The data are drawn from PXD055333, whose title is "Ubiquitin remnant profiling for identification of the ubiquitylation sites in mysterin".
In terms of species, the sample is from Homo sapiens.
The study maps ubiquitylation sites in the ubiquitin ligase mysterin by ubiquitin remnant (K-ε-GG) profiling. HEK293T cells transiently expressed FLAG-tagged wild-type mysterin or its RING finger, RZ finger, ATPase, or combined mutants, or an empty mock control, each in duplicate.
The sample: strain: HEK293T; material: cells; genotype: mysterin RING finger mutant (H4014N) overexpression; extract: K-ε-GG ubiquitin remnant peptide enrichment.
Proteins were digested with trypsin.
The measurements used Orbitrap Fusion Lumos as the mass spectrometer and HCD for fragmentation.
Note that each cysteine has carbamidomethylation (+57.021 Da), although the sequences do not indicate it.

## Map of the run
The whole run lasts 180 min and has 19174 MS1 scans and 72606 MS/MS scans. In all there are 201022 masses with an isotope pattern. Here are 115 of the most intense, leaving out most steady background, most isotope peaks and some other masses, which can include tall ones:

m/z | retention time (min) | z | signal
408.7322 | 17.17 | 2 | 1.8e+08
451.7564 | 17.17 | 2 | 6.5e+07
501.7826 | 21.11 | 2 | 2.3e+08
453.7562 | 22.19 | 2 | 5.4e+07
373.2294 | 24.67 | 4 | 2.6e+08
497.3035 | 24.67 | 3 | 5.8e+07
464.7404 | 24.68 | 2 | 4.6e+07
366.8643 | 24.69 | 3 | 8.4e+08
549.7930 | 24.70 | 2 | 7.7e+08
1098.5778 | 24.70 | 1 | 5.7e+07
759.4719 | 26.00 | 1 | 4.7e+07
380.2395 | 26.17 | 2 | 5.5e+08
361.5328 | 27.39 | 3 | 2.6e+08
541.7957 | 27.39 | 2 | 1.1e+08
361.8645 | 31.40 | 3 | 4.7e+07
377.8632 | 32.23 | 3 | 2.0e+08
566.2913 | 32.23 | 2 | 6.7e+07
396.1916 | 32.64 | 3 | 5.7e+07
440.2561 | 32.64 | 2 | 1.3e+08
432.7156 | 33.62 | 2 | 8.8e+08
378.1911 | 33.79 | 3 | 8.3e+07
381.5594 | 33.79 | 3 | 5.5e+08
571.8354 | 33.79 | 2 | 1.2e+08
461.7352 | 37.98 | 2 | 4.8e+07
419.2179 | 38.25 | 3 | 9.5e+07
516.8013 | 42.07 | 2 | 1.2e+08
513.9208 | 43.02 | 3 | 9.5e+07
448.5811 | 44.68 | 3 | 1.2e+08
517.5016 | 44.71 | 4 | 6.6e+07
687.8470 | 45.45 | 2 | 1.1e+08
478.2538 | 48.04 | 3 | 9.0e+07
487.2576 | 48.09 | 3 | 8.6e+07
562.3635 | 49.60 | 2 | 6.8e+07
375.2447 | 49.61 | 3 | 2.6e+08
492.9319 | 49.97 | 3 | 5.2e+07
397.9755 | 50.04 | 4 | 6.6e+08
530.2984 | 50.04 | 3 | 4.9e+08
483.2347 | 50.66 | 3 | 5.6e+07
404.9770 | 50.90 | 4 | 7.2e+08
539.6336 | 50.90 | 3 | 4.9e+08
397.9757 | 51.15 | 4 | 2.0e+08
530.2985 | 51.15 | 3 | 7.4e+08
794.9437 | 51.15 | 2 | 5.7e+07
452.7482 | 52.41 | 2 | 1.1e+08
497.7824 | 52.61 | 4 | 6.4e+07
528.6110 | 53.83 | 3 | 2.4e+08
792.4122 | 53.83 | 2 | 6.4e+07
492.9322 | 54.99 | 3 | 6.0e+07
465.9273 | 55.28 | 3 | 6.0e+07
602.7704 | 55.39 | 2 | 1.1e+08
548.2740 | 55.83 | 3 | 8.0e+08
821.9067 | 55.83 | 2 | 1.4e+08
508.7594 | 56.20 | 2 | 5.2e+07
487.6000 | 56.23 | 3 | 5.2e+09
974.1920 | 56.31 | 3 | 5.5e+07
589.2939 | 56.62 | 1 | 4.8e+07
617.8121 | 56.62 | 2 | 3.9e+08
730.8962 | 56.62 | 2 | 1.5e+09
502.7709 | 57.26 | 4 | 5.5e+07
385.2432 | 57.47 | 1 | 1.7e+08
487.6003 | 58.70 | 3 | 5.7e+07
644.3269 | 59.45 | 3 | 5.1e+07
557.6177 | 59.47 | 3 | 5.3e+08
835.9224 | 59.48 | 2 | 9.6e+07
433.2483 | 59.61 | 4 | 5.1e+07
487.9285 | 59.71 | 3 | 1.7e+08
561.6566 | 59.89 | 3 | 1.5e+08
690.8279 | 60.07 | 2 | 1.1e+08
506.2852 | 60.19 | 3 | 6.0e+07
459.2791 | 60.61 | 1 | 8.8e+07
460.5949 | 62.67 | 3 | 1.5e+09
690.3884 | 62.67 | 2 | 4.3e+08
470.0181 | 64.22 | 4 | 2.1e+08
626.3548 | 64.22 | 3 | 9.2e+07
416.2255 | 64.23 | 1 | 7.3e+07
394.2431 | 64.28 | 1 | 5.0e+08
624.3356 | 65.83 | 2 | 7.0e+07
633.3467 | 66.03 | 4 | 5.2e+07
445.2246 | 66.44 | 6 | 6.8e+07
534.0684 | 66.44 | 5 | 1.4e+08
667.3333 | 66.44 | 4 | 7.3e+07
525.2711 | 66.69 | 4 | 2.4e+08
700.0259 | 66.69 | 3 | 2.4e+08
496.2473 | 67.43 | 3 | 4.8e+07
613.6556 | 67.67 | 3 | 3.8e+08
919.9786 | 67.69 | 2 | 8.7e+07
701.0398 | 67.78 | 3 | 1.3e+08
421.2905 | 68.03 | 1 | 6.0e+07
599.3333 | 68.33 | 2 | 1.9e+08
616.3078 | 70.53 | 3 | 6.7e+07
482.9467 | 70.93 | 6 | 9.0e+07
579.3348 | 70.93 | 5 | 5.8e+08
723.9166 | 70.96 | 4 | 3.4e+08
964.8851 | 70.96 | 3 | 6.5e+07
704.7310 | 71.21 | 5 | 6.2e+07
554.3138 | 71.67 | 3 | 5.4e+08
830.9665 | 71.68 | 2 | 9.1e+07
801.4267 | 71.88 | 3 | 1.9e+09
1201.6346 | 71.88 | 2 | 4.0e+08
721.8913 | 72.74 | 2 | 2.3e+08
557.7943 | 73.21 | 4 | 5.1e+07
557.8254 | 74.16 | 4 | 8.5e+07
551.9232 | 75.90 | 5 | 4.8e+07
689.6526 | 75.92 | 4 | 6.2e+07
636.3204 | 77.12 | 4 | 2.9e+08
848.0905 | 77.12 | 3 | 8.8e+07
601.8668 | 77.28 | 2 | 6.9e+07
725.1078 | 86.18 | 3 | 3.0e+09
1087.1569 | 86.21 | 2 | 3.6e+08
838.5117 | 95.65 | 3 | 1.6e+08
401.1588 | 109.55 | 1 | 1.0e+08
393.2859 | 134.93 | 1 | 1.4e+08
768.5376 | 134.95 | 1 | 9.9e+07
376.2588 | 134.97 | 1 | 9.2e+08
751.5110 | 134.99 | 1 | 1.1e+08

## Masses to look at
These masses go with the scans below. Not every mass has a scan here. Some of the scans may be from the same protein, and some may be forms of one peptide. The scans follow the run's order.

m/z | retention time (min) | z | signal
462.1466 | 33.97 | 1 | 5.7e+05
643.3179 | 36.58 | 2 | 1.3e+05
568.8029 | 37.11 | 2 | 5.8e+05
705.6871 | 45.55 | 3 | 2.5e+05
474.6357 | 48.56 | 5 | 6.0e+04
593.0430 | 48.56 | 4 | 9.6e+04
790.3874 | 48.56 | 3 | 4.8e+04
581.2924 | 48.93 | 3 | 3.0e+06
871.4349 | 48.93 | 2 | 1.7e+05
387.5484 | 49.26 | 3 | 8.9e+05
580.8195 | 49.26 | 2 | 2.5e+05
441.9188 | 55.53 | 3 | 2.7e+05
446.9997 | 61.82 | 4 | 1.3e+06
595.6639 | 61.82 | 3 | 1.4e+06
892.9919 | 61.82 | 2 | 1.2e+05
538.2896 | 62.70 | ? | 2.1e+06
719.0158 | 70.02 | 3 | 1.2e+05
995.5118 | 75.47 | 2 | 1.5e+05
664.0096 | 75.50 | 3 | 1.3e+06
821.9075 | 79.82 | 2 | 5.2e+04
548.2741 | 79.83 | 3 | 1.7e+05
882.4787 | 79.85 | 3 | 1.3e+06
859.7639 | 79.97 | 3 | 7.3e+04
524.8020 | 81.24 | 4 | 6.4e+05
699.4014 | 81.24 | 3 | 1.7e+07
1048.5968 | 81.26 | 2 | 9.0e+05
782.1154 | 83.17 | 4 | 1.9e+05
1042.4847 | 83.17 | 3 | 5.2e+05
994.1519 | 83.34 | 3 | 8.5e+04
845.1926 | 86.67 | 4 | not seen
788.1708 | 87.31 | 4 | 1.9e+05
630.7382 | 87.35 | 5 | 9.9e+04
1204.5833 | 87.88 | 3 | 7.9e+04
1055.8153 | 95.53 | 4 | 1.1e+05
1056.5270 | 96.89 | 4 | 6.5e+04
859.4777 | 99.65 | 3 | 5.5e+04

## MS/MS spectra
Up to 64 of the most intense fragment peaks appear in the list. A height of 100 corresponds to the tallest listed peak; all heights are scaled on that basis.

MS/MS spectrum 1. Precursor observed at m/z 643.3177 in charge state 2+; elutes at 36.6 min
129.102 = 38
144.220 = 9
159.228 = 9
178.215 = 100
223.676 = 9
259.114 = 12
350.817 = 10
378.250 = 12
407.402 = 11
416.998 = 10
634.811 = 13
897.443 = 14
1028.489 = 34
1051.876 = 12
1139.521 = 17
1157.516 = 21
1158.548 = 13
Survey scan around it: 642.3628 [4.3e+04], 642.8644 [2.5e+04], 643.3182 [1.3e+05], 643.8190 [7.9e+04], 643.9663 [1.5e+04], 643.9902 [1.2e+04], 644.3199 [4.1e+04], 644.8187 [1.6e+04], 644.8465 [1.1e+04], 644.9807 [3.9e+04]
Putative peptide: KEMMK(gg)ETFK, uncertain, 60%; alternatively KEMMKETFK(gg), outside chance, 35%
These differ only in where the modification sits.
Protein: Dephospho-CoA kinase domain-containing protein (DCAKD, Q8WVC6)
Labelled peaks, taking the likeliest candidate: 897.443 [y6]; 1028.489 [y7]; 1157.516 [y8]; 1139.521 [b8]; 129.102 [y1-H2O]; 634.811 [precursor-NH3++]

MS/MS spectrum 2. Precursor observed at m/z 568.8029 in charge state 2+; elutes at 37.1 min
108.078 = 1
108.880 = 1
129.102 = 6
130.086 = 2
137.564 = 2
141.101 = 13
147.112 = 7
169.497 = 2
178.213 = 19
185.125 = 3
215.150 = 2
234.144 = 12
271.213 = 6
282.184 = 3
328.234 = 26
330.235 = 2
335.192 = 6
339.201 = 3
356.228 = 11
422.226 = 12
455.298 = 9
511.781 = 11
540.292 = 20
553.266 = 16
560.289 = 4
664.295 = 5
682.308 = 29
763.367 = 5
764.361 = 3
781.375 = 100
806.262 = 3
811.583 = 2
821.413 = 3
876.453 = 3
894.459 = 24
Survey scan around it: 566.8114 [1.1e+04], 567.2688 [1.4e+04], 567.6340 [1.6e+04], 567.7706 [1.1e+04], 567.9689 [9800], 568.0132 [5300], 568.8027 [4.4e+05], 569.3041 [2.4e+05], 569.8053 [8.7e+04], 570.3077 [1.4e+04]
Putative peptide: unknown

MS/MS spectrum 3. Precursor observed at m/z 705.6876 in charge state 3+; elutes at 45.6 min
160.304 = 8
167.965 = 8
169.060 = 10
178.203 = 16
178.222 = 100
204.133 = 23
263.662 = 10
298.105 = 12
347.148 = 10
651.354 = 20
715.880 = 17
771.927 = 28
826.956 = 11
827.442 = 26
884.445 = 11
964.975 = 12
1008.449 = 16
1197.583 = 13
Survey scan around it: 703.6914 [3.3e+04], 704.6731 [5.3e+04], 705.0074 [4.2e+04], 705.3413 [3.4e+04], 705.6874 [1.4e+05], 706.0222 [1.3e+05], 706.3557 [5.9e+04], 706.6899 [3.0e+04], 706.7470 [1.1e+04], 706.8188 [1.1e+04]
Putative peptide: AK(gg)VFQVMNLRENGM(ox)YGK, favoured, 65%; alternatively AK(gg)VFQVM(ox)NLRENGMYGK, outside chance, 20%; alternatively something else, outside chance, 15%
These differ only in where the modification sits.
Protein: Interferon-induced protein with tetratricopeptide repeats 2 (IFIT2, P09913)
Labelled peaks, taking the likeliest candidate: 204.133 [y2]; 1197.583 [y10]; 651.354 [b10++]; 715.880 [b11++]

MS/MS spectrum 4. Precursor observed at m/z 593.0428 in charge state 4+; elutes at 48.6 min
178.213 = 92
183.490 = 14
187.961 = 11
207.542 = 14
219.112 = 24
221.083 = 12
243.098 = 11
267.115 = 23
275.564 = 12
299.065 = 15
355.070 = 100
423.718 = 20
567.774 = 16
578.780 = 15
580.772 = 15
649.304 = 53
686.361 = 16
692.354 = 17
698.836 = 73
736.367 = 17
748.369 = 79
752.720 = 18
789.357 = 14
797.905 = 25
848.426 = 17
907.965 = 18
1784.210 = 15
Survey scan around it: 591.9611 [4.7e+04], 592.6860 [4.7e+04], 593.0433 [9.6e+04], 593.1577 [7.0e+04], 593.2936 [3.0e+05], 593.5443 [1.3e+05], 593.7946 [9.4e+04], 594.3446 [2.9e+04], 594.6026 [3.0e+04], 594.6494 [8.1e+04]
Putative peptide: YMK(gg)HTVVVYCDRDTQLAR, probable, 90%
Protein: Dephospho-CoA kinase domain-containing protein (DCAKD, Q8WVC6)
Labelled peaks: 567.774 [y9++]; 649.304 [y10++]; 698.836 [y11++]; 748.369 [y12++]; 797.905 [y13++]; 848.426 [y14++]; 692.354 [y16+++]; 907.965 [y15-H2O++]; 267.115 [a2]

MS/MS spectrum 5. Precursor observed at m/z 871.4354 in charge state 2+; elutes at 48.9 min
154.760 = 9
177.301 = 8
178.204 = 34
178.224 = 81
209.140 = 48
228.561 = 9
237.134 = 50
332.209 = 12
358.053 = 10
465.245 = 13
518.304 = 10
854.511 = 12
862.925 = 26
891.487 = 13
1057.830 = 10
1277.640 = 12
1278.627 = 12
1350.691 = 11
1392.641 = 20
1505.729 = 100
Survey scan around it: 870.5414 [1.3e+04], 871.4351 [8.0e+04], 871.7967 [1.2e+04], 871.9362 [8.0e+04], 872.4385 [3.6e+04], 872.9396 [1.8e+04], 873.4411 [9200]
Putative peptide: HVLDNSGEWSVTK(gg)R, probable, 90%
Protein: Dephospho-CoA kinase domain-containing protein (DCAKD, Q8WVC6)
Labelled peaks: 518.304 [y3]; 1392.641 [y11]; 1505.729 [y12]; 237.134 [b2]; 465.245 [b4]; 332.209 [b3-H2O]; 209.140 [a2]; 862.925 [precursor-NH3++]

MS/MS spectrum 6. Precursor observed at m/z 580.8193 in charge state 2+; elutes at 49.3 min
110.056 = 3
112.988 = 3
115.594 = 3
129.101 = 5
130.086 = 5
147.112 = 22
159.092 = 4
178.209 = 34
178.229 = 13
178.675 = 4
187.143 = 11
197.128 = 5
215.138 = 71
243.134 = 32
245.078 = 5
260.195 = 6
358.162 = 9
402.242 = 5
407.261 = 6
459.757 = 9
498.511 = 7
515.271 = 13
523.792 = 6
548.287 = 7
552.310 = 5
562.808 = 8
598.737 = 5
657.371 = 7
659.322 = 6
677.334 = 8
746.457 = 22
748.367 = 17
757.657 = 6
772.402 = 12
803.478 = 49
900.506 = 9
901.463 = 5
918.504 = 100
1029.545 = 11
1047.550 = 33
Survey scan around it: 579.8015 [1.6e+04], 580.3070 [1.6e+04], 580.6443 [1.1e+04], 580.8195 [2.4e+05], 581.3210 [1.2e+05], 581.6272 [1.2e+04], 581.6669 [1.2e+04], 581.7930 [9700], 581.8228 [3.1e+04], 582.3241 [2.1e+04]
Putative peptide: LEDGPK(gg)FLK, secure, 99%
Protein: Elongation factor 1-alpha 1 (EEF1A1, P68104) (or a close relative)
Labelled peaks: 147.112 [y1]; 260.195 [y2]; 407.261 [y3]; 746.457 [y5]; 803.478 [y6]; 402.242 [y6++]; 918.504 [y7]; 459.757 [y7++]; 1047.550 [y8]; 243.134 [b2]; 358.162 [b3]; 129.101 [y1-H2O]; 130.086 [y1-NH3]; 1029.545 [y8-H2O]; 515.271 [y8-H2O++]; 215.138 [a2]; 245.078 [ED internal]

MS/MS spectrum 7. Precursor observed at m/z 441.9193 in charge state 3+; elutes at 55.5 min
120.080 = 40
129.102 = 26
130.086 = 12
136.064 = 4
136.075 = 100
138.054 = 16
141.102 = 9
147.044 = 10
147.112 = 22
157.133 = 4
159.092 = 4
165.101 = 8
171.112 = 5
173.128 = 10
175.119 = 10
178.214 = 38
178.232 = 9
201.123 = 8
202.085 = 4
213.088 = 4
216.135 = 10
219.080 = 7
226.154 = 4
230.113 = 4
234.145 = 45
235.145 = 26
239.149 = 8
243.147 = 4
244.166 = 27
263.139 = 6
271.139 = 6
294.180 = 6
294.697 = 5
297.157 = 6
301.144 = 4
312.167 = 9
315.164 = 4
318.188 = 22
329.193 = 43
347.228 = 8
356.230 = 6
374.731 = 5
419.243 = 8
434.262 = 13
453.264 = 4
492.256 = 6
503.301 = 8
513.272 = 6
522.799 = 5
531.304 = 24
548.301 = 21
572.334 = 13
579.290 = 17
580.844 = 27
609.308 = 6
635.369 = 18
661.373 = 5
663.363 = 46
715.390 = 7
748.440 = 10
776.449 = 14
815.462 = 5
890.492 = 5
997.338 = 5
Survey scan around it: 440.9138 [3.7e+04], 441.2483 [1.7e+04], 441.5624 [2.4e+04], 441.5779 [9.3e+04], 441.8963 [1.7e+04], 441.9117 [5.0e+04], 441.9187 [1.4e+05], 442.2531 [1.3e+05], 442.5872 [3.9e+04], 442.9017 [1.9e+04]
Putative peptide: YVRPFLNSISK, secure, 99%
Protein: 26S proteasome non-ATPase regulatory subunit 11 (PSMD11, O00231)
Labelled peaks: 147.112 [y1]; 234.145 [y2]; 347.228 [y3]; 434.262 [y4]; 548.301 [y5]; 453.264 [y8++]; 531.304 [y9++]; 580.844 [y10++]; 263.139 [b2]; 419.243 [b3]; 663.363 [b5]; 776.449 [b6]; 890.492 [b7]; 129.102 [y1-H2O]; 130.086 [y1-NH3]; 216.135 [y2-H2O]; 522.799 [y9-NH3++]; 572.334 [y10-NH3++]; 235.145 [a2]; 635.369 [a5]; 173.128 [SI-CO internal]; 201.123 [SI internal]; 202.085 [NS internal]; 297.157 [LNS-H2O internal]; 315.164 [LNS internal]; 120.080 [immonium F]; 136.075 [immonium Y]

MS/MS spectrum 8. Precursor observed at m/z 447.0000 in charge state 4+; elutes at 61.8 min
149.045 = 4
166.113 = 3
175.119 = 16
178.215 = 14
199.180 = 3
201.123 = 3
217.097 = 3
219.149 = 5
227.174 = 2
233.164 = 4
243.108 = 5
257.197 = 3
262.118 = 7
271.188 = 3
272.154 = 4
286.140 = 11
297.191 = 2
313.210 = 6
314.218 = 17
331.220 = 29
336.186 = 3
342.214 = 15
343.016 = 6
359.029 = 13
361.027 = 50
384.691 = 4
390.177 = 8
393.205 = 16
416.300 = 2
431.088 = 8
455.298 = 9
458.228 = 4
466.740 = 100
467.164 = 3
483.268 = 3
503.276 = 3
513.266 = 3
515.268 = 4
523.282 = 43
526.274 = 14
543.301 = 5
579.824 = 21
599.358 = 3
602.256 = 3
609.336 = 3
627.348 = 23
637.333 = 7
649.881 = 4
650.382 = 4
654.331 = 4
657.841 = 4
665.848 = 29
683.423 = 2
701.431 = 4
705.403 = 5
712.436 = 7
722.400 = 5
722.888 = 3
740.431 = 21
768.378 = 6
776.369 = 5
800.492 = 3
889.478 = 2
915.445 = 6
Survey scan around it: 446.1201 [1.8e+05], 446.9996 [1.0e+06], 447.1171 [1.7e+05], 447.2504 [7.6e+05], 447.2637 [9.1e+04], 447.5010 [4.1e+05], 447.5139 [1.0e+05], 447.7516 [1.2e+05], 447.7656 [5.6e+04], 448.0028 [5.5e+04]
Putative peptide: K(gg)VLGDLIFNQPDRR, secure, 99%
Protein: Dephospho-CoA kinase domain-containing protein (DCAKD, Q8WVC6)
Labelled peaks: 175.119 [y1]; 331.220 [y2]; 166.113 [y2++]; 543.301 [y4]; 272.154 [y4++]; 336.186 [y5++]; 393.205 [y6++]; 466.740 [y7++]; 523.282 [y8++]; 579.824 [y9++]; 637.333 [y10++]; 665.848 [y11++]; 342.214 [b2]; 455.298 [b3]; 627.348 [b5]; 740.431 [b6]; 313.210 [y2-H2O]; 526.274 [y4-NH3]; 654.331 [y5-NH3]; 768.378 [y6-NH3]; 384.691 [y6-NH3++]; 915.445 [y7-NH3]; 458.228 [y7-NH3++]; 219.149 [b3-H2O++]; 609.336 [b5-H2O]; 314.218 [a2]; 712.436 [a6]; 199.180 [LI-CO internal]; 227.174 [LI internal]; 243.108 [NQ internal]; 262.118 [FN internal]; 286.140 [LGD internal]; 390.177 [FNQ internal]

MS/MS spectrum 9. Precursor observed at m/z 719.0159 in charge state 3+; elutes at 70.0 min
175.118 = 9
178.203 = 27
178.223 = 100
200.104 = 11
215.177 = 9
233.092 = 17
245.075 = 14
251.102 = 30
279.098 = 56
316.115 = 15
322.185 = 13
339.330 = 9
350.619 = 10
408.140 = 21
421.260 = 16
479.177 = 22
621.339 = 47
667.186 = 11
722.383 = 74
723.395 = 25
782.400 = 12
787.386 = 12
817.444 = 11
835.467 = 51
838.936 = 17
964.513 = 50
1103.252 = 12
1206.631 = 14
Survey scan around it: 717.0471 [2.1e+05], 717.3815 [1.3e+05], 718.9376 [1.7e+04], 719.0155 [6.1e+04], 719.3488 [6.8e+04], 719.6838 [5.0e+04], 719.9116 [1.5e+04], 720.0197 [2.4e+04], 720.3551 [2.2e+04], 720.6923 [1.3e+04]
Putative peptide: YDEALENNK(gg)ELTAEVFR, secure, 99%
Protein: Ninein (NIN, Q8N4C6)
Labelled peaks: 175.118 [y1]; 322.185 [y2]; 421.260 [y3]; 621.339 [y5]; 722.383 [y6]; 835.467 [y7]; 964.513 [y8]; 1206.631 [y9]; 782.400 [y12++]; 838.936 [y13++]; 279.098 [b2]; 408.140 [b3]; 479.177 [b4]; 817.444 [y7-H2O]; 251.102 [a2]; 245.075 [DE internal]; 316.115 [DEA internal]

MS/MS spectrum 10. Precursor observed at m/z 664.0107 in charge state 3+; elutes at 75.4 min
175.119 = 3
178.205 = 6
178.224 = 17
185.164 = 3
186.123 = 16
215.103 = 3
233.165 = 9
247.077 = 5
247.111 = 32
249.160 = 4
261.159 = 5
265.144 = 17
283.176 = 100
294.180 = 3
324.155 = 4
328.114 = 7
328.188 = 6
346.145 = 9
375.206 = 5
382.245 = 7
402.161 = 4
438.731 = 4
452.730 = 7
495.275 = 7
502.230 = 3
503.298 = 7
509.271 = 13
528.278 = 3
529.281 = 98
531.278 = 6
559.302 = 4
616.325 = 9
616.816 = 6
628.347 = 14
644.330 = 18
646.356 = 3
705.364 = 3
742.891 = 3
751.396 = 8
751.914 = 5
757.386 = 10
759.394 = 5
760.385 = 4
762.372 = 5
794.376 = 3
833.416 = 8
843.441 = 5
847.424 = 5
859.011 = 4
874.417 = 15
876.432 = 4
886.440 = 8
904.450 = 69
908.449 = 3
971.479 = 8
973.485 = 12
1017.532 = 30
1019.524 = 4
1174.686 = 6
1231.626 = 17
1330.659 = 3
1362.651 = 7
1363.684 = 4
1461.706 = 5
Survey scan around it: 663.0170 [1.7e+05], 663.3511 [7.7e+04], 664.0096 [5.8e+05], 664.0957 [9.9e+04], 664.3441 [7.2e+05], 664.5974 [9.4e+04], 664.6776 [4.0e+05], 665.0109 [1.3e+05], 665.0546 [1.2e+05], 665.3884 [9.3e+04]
Putative peptide: FLK(gg)SGDAAIVDMVPGKPM, secure, 99%
Protein: Elongation factor 1-alpha 1 (EEF1A1, P68104) (or a close relative)
Labelled peaks: 247.111 [y2]; 375.206 [y3]; 529.281 [y5]; 265.144 [y5++]; 628.347 [y6]; 759.394 [y7]; 874.417 [y8]; 973.485 [y9]; 261.159 [b2]; 503.298 [b3]; 762.372 [b6]; 833.416 [b7]; 904.450 [b8]; 452.730 [b8++]; 1017.532 [b9]; 509.271 [b9++]; 1231.626 [b11]; 616.325 [b11++]; 886.440 [b8-H2O]; 233.165 [a2]; 186.123 [GK internal]; 215.103 [VD internal]; 283.176 [PGK internal]; 328.188 [IVD internal]; 346.145 [VDM internal]; 382.245 [VPGK internal]

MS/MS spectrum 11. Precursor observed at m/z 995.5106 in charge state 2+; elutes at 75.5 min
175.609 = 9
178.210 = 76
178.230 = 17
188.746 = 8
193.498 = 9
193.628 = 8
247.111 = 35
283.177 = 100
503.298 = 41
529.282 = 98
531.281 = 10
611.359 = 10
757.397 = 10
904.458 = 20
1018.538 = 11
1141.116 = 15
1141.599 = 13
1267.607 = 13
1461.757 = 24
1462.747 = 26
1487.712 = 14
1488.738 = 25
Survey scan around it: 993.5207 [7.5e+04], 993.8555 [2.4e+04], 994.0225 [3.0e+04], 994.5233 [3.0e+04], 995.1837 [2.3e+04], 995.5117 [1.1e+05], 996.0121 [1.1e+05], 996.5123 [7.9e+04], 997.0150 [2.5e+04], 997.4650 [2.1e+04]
Same neutral mass as scan 10, in a different charge state and at about the same time. Recurring here: scan 10's b3, b8, y2 and y5.
Putative peptide: FLK(gg)SGDAAIVDMVPGKPM, uncertain, 60%; alternatively something else, uncertain, 40%
Protein: Elongation factor 1-alpha 1 (EEF1A1, P68104) (or a close relative), if the peptide is right
Labelled peaks: 247.111 [y2]; 529.282 [y5]; 1487.712 [y15]; 503.298 [b3]; 904.458 [b8]; 1461.757 [b13]; 283.177 [PGK internal]

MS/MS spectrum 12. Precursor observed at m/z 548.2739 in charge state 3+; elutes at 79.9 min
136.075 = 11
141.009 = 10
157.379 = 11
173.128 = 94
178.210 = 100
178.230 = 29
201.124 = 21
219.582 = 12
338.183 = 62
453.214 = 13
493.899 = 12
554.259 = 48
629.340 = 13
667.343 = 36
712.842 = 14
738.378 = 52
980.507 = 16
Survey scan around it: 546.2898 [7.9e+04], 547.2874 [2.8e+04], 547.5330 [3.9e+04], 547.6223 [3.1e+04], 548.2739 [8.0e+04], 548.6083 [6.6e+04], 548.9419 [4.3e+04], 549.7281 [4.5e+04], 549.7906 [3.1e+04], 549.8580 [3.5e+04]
Putative peptide: SLADFEK(gg)ALTDYR, secure, 99%
Protein: 26S proteasome non-ATPase regulatory subunit 11 (PSMD11, O00231)
Labelled peaks: 338.183 [y2]; 453.214 [y3]; 554.259 [y4]; 667.343 [y5]; 738.378 [y6]; 201.124 [b2]; 712.842 [y11-H2O++]; 173.128 [a2]; 136.075 [immonium Y]

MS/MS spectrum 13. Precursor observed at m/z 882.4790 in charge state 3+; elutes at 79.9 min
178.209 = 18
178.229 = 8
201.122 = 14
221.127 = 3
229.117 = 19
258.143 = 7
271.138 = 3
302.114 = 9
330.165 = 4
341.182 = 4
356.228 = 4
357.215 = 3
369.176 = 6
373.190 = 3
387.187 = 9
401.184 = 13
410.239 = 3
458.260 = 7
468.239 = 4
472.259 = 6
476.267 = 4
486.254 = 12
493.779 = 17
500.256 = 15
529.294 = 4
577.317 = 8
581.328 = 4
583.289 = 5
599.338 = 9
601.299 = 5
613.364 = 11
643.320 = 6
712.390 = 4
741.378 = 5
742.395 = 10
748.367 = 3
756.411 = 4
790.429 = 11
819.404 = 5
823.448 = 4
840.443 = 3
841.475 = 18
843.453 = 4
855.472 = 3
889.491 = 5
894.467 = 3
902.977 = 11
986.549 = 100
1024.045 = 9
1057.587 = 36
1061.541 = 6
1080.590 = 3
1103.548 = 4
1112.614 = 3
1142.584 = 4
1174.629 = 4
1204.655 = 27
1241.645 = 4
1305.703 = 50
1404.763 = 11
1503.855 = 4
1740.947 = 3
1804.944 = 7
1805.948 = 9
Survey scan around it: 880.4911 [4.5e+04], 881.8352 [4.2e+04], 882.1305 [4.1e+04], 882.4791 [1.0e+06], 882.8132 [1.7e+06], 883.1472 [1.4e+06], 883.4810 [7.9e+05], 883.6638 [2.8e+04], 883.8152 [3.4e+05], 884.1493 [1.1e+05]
Putative peptide: VETGVLK(gg)PGM(ox)VVTFAPVNVTTEVK, secure, 99%
Protein: Elongation factor 1-alpha 1 (EEF1A1, P68104) (or a close relative)
Labelled peaks: 476.267 [y4]; 577.317 [y5]; 790.429 [y7]; 889.491 [y8]; 986.549 [y9]; 493.779 [y9++]; 1057.587 [y10]; 529.294 [y10++]; 1204.655 [y11]; 1305.703 [y12]; 1404.763 [y13]; 1804.944 [y17]; 902.977 [y17++]; 1024.045 [y18++]; 1080.590 [y19++]; 229.117 [b2]; 330.165 [b3]; 387.187 [b4]; 486.254 [b5]; 599.338 [b6]; 841.475 [b7]; 1142.584 [b10]; 1241.645 [b11]; 357.215 [y3-H2O]; 458.260 [y4-H2O]; 1740.947 [y17-CH4SO]; 894.467 [y17-NH3++]; 369.176 [b4-H2O]; 468.239 [b5-H2O]; 581.328 [b6-H2O]; 201.122 [a2]; 258.143 [TGV internal]; 302.114 [PGM(ox) internal]; 356.228 [LK(gg) internal]; 401.184 [PGM(ox)V internal]; 410.239 [PVNV internal]; 601.299 [PGM(ox)VVT internal]; 1805.948 [y17 isotope]

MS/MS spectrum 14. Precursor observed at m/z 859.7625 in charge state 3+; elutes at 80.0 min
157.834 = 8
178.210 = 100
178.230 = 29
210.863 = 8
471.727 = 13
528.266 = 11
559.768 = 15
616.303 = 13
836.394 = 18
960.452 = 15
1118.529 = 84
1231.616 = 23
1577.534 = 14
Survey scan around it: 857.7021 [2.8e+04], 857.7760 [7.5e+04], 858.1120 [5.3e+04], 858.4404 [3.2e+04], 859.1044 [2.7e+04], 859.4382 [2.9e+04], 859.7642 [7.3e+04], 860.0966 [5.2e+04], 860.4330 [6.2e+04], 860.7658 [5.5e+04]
Putative peptide: K(gg)QPAGNYSLSSVLPNAPDMAQFK, uncertain, 60%; alternatively something else, uncertain, 40%
Protein: ADP-ribosylation factor GTPase-activating protein 3 (ARFGAP3, Q9NP61), if the peptide is right
Labelled peaks: 836.394 [y7]; 1118.529 [y10]; 559.768 [y10++]; 1231.616 [y11]; 960.452 [b8]; 471.727 [b8-H2O++]; 528.266 [b9-H2O++]

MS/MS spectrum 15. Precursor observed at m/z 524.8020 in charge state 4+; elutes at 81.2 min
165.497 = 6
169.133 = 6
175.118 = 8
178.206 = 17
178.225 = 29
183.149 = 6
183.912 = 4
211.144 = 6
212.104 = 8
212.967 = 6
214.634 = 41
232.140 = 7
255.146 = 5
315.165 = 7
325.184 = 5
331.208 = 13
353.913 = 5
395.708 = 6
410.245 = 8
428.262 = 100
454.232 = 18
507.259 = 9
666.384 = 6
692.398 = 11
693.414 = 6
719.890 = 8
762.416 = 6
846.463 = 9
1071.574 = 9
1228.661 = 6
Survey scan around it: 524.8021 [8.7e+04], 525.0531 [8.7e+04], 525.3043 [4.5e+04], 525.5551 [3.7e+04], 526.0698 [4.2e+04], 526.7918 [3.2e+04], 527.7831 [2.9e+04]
Putative peptide: LPLQDVYK(gg)IGGIGTVPVGR, probable, 90%
Protein: Elongation factor 1-alpha 1 (EEF1A1, P68104) (or a close relative)
Labelled peaks: 175.118 [y1]; 232.140 [y2]; 331.208 [y3]; 428.262 [y4]; 214.634 [y4++]; 211.144 [b2]; 666.384 [b6]; 1071.574 [b8]; 183.149 [a2]; 454.232 [PLQD internal]

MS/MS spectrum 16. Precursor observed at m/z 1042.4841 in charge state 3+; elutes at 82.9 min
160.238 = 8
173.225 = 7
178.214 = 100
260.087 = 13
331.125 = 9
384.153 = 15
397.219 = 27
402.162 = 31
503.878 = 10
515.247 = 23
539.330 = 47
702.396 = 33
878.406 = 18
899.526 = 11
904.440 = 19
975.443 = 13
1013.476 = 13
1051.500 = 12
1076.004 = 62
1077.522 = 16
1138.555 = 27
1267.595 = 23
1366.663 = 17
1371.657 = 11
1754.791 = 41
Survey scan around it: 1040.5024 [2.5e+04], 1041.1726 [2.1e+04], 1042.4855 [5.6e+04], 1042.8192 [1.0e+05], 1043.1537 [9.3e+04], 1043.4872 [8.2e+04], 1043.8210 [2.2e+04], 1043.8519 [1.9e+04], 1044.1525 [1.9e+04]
Putative peptide: SGDAAIVDM(ox)VPGK(gg)PMCVESFSDYPPLGR, probable, 90%
Protein: Elongation factor 1-alpha 1 (EEF1A1, P68104) (or a close relative)
Labelled peaks: 539.330 [y5]; 702.396 [y6]; 1138.555 [y10]; 1267.595 [y11]; 1366.663 [y12]; 1754.791 [y15]; 1076.004 [y18++]; 1013.476 [y27+++]; 260.087 [b3]; 331.125 [b4]; 402.162 [b5]; 515.247 [b6]; 975.443 [b10]; 1371.657 [b13]; 384.153 [b5-H2O]; 397.219 [PGK(gg) internal]

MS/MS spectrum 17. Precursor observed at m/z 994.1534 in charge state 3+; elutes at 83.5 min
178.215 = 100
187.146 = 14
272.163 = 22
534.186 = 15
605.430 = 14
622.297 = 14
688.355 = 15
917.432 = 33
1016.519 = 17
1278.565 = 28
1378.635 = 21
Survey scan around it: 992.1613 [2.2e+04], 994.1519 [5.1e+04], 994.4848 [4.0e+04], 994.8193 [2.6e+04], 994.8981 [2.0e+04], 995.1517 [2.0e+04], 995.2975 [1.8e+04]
Putative peptide: TLGLYGK(gg)DQQEAALVDM(ox)VNDGVEDLR with an M+1 precursor, uncertain, 60%; alternatively something else, uncertain, 40%
Protein: Glutathione S-transferase P (GSTP1, P09211), if the peptide is right
Labelled peaks: 688.355 [y6]; 917.432 [y8]; 1016.519 [y9]; 1278.565 [y11]; 272.163 [b3]; 187.146 [a2]

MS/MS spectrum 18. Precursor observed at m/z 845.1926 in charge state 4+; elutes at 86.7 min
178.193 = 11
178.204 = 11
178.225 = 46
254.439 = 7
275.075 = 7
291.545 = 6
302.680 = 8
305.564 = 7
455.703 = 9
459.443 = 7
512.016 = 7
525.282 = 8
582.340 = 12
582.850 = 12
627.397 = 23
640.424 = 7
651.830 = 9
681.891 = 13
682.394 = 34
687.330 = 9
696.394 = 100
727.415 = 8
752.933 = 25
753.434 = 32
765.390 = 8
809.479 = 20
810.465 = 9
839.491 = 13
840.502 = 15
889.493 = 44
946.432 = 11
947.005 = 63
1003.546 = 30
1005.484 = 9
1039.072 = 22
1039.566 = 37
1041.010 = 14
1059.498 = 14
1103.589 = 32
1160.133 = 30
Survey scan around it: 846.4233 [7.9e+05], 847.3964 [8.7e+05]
Putative peptide: K(gg)DGNASGTTLLEALDCILPPTRPTDK(gg)PLR, outside chance, 35%; alternatively something else, favoured, 65%
Protein: Elongation factor 1-alpha 1 (EEF1A1, P68104) (or a close relative), if the peptide is right
Labelled peaks: 627.397 [y4]; 696.394 [y11++]; 752.933 [y12++]; 809.479 [y13++]; 889.493 [y14++]; 947.005 [y15++]; 1003.546 [y16++]; 1039.072 [y17++]; 1103.589 [y18++]; 1160.133 [y19++]; 946.432 [b9]; 1059.498 [b10]; 753.434 [y12++ isotope]; 1039.566 [y17++ isotope]

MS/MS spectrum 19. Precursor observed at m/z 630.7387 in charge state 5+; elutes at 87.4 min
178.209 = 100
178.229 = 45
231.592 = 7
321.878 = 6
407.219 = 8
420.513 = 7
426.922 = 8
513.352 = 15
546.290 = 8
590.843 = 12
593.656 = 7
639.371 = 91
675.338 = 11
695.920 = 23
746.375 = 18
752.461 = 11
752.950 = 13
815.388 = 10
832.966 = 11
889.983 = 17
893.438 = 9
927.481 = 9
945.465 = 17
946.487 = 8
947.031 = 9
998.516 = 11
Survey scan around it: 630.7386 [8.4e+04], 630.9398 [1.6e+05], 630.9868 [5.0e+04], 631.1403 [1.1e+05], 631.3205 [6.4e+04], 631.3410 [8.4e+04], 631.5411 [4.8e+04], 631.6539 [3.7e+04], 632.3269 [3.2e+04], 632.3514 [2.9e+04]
Putative peptide: KDGNASGTTLLEALDCILPPTRPTDKPLR, probable, 90%
Protein: Elongation factor 1-alpha 1 (EEF1A1, P68104) (or a close relative)
Labelled peaks: 513.352 [y4]; 590.843 [y10++]; 639.371 [y11++]; 695.920 [y12++]; 752.461 [y13++]; 889.983 [y15++]; 593.656 [y15+++]; 945.465 [b10]

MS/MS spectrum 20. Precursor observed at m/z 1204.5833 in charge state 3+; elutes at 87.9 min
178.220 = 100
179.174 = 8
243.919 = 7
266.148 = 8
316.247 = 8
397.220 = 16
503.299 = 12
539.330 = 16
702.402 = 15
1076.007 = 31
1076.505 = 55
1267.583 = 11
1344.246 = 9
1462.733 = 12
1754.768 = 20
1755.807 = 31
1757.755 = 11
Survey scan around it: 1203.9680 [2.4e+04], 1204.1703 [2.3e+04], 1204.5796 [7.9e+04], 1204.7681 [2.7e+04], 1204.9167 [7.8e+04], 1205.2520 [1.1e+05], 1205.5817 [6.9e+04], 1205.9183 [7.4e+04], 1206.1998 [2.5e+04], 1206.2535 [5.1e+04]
Putative peptide: FLK(gg)SGDAAIVDMVPGK(gg)PMCVESFSDYPPLGR, outside chance, 35%; alternatively something else, favoured, 65%
Protein: Elongation factor 1-alpha 1 (EEF1A1, P68104) (or a close relative), if the peptide is right
Labelled peaks: 539.330 [y5]; 702.402 [y6]; 1267.583 [y11]; 1754.768 [y15]; 1076.007 [y18++]; 503.299 [b3]; 397.220 [PGK(gg) internal]; 1076.505 [y18++ isotope]

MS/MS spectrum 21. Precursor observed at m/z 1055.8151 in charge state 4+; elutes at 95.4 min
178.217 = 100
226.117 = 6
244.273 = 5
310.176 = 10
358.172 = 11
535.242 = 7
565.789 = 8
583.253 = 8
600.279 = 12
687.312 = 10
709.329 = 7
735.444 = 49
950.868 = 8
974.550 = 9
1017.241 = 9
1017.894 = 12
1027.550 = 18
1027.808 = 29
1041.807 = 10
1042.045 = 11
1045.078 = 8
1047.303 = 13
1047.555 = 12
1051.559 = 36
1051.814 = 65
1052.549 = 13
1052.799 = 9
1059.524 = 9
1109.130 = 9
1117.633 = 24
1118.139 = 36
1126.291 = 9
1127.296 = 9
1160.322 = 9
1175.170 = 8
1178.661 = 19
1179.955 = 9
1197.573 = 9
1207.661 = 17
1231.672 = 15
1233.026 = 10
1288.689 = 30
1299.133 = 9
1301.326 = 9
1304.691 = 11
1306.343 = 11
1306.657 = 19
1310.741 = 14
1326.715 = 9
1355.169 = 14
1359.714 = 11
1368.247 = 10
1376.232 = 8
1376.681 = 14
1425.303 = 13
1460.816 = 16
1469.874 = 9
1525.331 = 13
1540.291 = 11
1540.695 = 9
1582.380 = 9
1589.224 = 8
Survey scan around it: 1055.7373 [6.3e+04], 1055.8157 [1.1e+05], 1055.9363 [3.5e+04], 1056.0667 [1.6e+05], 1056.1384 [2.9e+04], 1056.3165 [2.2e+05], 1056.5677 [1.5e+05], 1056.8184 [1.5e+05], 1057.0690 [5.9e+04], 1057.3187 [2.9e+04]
Putative peptide: K(gg)DGNASGTTLLEALDCILPPTRPTDKPLRLPLQDVYK, probable, 90%
Protein: Elongation factor 1-alpha 1 (EEF1A1, P68104) (or a close relative)
Labelled peaks: 310.176 [y2]; 1469.874 [y12]; 735.444 [y12++]; 1117.633 [y19++]; 1310.741 [y22++]; 1368.247 [y23++]; 1178.661 [y31+++]; 1207.661 [y32+++]; 1326.715 [y36+++]; 358.172 [b2]; 600.279 [b5]; 687.312 [b6]; 1059.524 [b10]; 1109.130 [y19-NH3++]; 1359.714 [y23-NH3++]; 583.253 [b5-NH3]; 1051.559 [precursor-NH3++++]; 1051.814 [precursor-NH3++++ isotope]; 1118.139 [y19++ isotope]

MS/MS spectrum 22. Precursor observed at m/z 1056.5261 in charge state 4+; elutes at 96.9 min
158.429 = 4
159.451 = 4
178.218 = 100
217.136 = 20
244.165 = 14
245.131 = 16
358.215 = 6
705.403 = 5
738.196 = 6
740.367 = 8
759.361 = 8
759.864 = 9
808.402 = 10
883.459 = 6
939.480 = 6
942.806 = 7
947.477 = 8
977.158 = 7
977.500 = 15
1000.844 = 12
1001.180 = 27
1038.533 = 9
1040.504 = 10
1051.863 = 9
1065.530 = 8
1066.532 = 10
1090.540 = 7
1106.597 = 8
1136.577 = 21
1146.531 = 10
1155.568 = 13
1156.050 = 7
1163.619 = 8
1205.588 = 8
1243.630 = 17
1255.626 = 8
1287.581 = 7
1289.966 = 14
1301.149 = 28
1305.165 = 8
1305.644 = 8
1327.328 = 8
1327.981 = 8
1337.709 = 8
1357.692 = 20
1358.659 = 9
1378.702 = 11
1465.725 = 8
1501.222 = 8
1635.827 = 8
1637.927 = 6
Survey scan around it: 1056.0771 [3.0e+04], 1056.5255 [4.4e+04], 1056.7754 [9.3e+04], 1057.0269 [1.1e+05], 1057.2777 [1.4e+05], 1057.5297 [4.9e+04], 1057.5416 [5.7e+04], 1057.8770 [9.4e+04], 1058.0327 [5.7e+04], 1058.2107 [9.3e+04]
Putative peptide: MLLADQGQSWKEEVVTVETWQEGSLK(gg)ASCLYGQLPK, probable, 90%
Protein: Glutathione S-transferase P (GSTP1, P09211)
Labelled peaks: 244.165 [y2]; 705.403 [y6]; 1065.530 [y9]; 1136.577 [y10]; 1378.702 [y11]; 1635.827 [y14]; 1090.540 [y18++]; 245.131 [b2]; 358.215 [b3]; 808.402 [b14++]; 1327.328 [b34+++]; 1146.531 [y19-NH3++]; 217.136 [a2]; 1066.532 [y9 isotope]

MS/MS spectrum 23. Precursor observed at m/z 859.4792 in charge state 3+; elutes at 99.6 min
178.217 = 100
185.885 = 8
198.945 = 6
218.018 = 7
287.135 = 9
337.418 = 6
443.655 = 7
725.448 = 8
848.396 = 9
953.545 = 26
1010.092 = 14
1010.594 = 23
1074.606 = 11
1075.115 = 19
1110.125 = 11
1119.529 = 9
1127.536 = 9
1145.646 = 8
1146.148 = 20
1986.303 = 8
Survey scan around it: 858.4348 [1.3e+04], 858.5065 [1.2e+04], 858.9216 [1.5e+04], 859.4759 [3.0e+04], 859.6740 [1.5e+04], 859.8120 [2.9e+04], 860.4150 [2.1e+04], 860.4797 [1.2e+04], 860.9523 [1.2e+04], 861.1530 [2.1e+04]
Putative peptide: TGQAAELGGLLK(gg)YVRPFLNSISK, uncertain, 55%; alternatively something else, uncertain, 45%
Protein: 26S proteasome non-ATPase regulatory subunit 11 (PSMD11, O00231), if the peptide is right
Labelled peaks: 953.545 [y16++]; 1010.092 [y17++]; 1074.606 [y18++]; 1110.125 [y19++]; 1145.646 [y20++]; 287.135 [b3]; 1010.594 [y17++ isotope]; 1075.115 [y18++ isotope]; 1146.148 [y20++ isotope]

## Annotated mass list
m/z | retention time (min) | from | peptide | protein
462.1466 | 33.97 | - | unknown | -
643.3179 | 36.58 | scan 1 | KEMMK(gg)ETFK (site uncertain) | DCAKD
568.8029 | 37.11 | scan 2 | unknown | -
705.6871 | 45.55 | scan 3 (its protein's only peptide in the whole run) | AK(gg)VFQVMNLRENGM(ox)YGK (site uncertain) | IFIT2 (rests on one peptide)
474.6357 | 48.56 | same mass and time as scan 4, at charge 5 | YMK(gg)HTVVVYCDRDTQLAR | DCAKD
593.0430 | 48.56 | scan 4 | YMK(gg)HTVVVYCDRDTQLAR | DCAKD
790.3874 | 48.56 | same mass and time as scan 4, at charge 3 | YMK(gg)HTVVVYCDRDTQLAR | DCAKD
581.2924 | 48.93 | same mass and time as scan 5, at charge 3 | HVLDNSGEWSVTK(gg)R | DCAKD
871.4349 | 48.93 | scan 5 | HVLDNSGEWSVTK(gg)R | DCAKD
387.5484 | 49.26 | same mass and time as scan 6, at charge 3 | LEDGPK(gg)FLK | EEF1A1 (or a close relative)
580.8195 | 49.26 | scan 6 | LEDGPK(gg)FLK | EEF1A1 (or a close relative)
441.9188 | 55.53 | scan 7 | YVRPFLNSISK | PSMD11
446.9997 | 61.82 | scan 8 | K(gg)VLGDLIFNQPDRR | DCAKD
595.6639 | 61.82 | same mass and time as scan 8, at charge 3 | K(gg)VLGDLIFNQPDRR | DCAKD
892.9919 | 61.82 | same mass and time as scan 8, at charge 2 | K(gg)VLGDLIFNQPDRR | DCAKD
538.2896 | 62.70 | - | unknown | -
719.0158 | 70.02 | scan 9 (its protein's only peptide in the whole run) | YDEALENNK(gg)ELTAEVFR | NIN (rests on one peptide)
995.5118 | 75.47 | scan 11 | FLK(gg)SGDAAIVDMVPGKPM (uncertain) | EEF1A1 (or a close relative), if the peptide is right
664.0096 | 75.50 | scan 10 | FLK(gg)SGDAAIVDMVPGKPM | EEF1A1 (or a close relative)
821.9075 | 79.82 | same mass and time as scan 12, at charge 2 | SLADFEK(gg)ALTDYR | PSMD11
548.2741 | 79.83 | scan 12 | SLADFEK(gg)ALTDYR | PSMD11
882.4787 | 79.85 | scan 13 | VETGVLK(gg)PGM(ox)VVTFAPVNVTTEVK | EEF1A1 (or a close relative)
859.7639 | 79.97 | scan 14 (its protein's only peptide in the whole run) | K(gg)QPAGNYSLSSVLPNAPDMAQFK (uncertain) | ARFGAP3, if the peptide is right (rests on one peptide)
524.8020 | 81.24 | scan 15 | LPLQDVYK(gg)IGGIGTVPVGR | EEF1A1 (or a close relative)
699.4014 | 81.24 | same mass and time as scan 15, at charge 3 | LPLQDVYK(gg)IGGIGTVPVGR | EEF1A1 (or a close relative)
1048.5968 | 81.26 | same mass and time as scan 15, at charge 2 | LPLQDVYK(gg)IGGIGTVPVGR | EEF1A1 (or a close relative)
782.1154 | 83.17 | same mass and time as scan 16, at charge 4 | SGDAAIVDM(ox)VPGK(gg)PMCVESFSDYPPLGR | EEF1A1 (or a close relative)
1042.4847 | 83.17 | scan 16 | SGDAAIVDM(ox)VPGK(gg)PMCVESFSDYPPLGR | EEF1A1 (or a close relative)
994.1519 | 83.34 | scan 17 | TLGLYGK(gg)DQQEAALVDM(ox)VNDGVEDLR with an M+1 precursor (uncertain) | GSTP1, if the peptide is right
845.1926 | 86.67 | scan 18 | K(gg)DGNASGTTLLEALDCILPPTRPTDK(gg)PLR (only a guess) | EEF1A1 (or a close relative), if the peptide is right
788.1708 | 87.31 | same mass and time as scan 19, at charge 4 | KDGNASGTTLLEALDCILPPTRPTDKPLR | EEF1A1 (or a close relative)
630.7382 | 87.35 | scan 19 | KDGNASGTTLLEALDCILPPTRPTDKPLR | EEF1A1 (or a close relative)
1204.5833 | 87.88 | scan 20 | FLK(gg)SGDAAIVDMVPGK(gg)PMCVESFSDYPPLGR (only a guess) | EEF1A1 (or a close relative), if the peptide is right
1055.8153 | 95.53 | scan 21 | K(gg)DGNASGTTLLEALDCILPPTRPTDKPLRLPLQDVYK | EEF1A1 (or a close relative)
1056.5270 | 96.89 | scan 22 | MLLADQGQSWKEEVVTVETWQEGSLK(gg)ASCLYGQLPK | GSTP1
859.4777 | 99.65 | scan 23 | TGQAAELGGLLK(gg)YVRPFLNSISK (uncertain) | PSMD11, if the peptide is right

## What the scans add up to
- Scans 1, 4, 5 and 8: 4 peptides of Dephospho-CoA kinase domain-containing protein (DCAKD, Q8WVC6). These scans cover residues 67-80, 93-101, 126-143 and 174-187 of its 231 residues.
- Scans 6, 10, 13, 15, 16, 19 and 21: 7 peptides of Elongation factor 1-alpha 1 (EEF1A1, P68104). These scans cover residues 219-290 and 387-423 of its 462 residues. Each could also come from a close relative. Scans 11, 18 and 20 may belong here too.
- Scans 7 and 12: 2 peptides of 26S proteasome non-ATPase regulatory subunit 11 (PSMD11, O00231). These scans cover residues 72-82 and 298-310 of its 422 residues. Scan 23 may belong here too.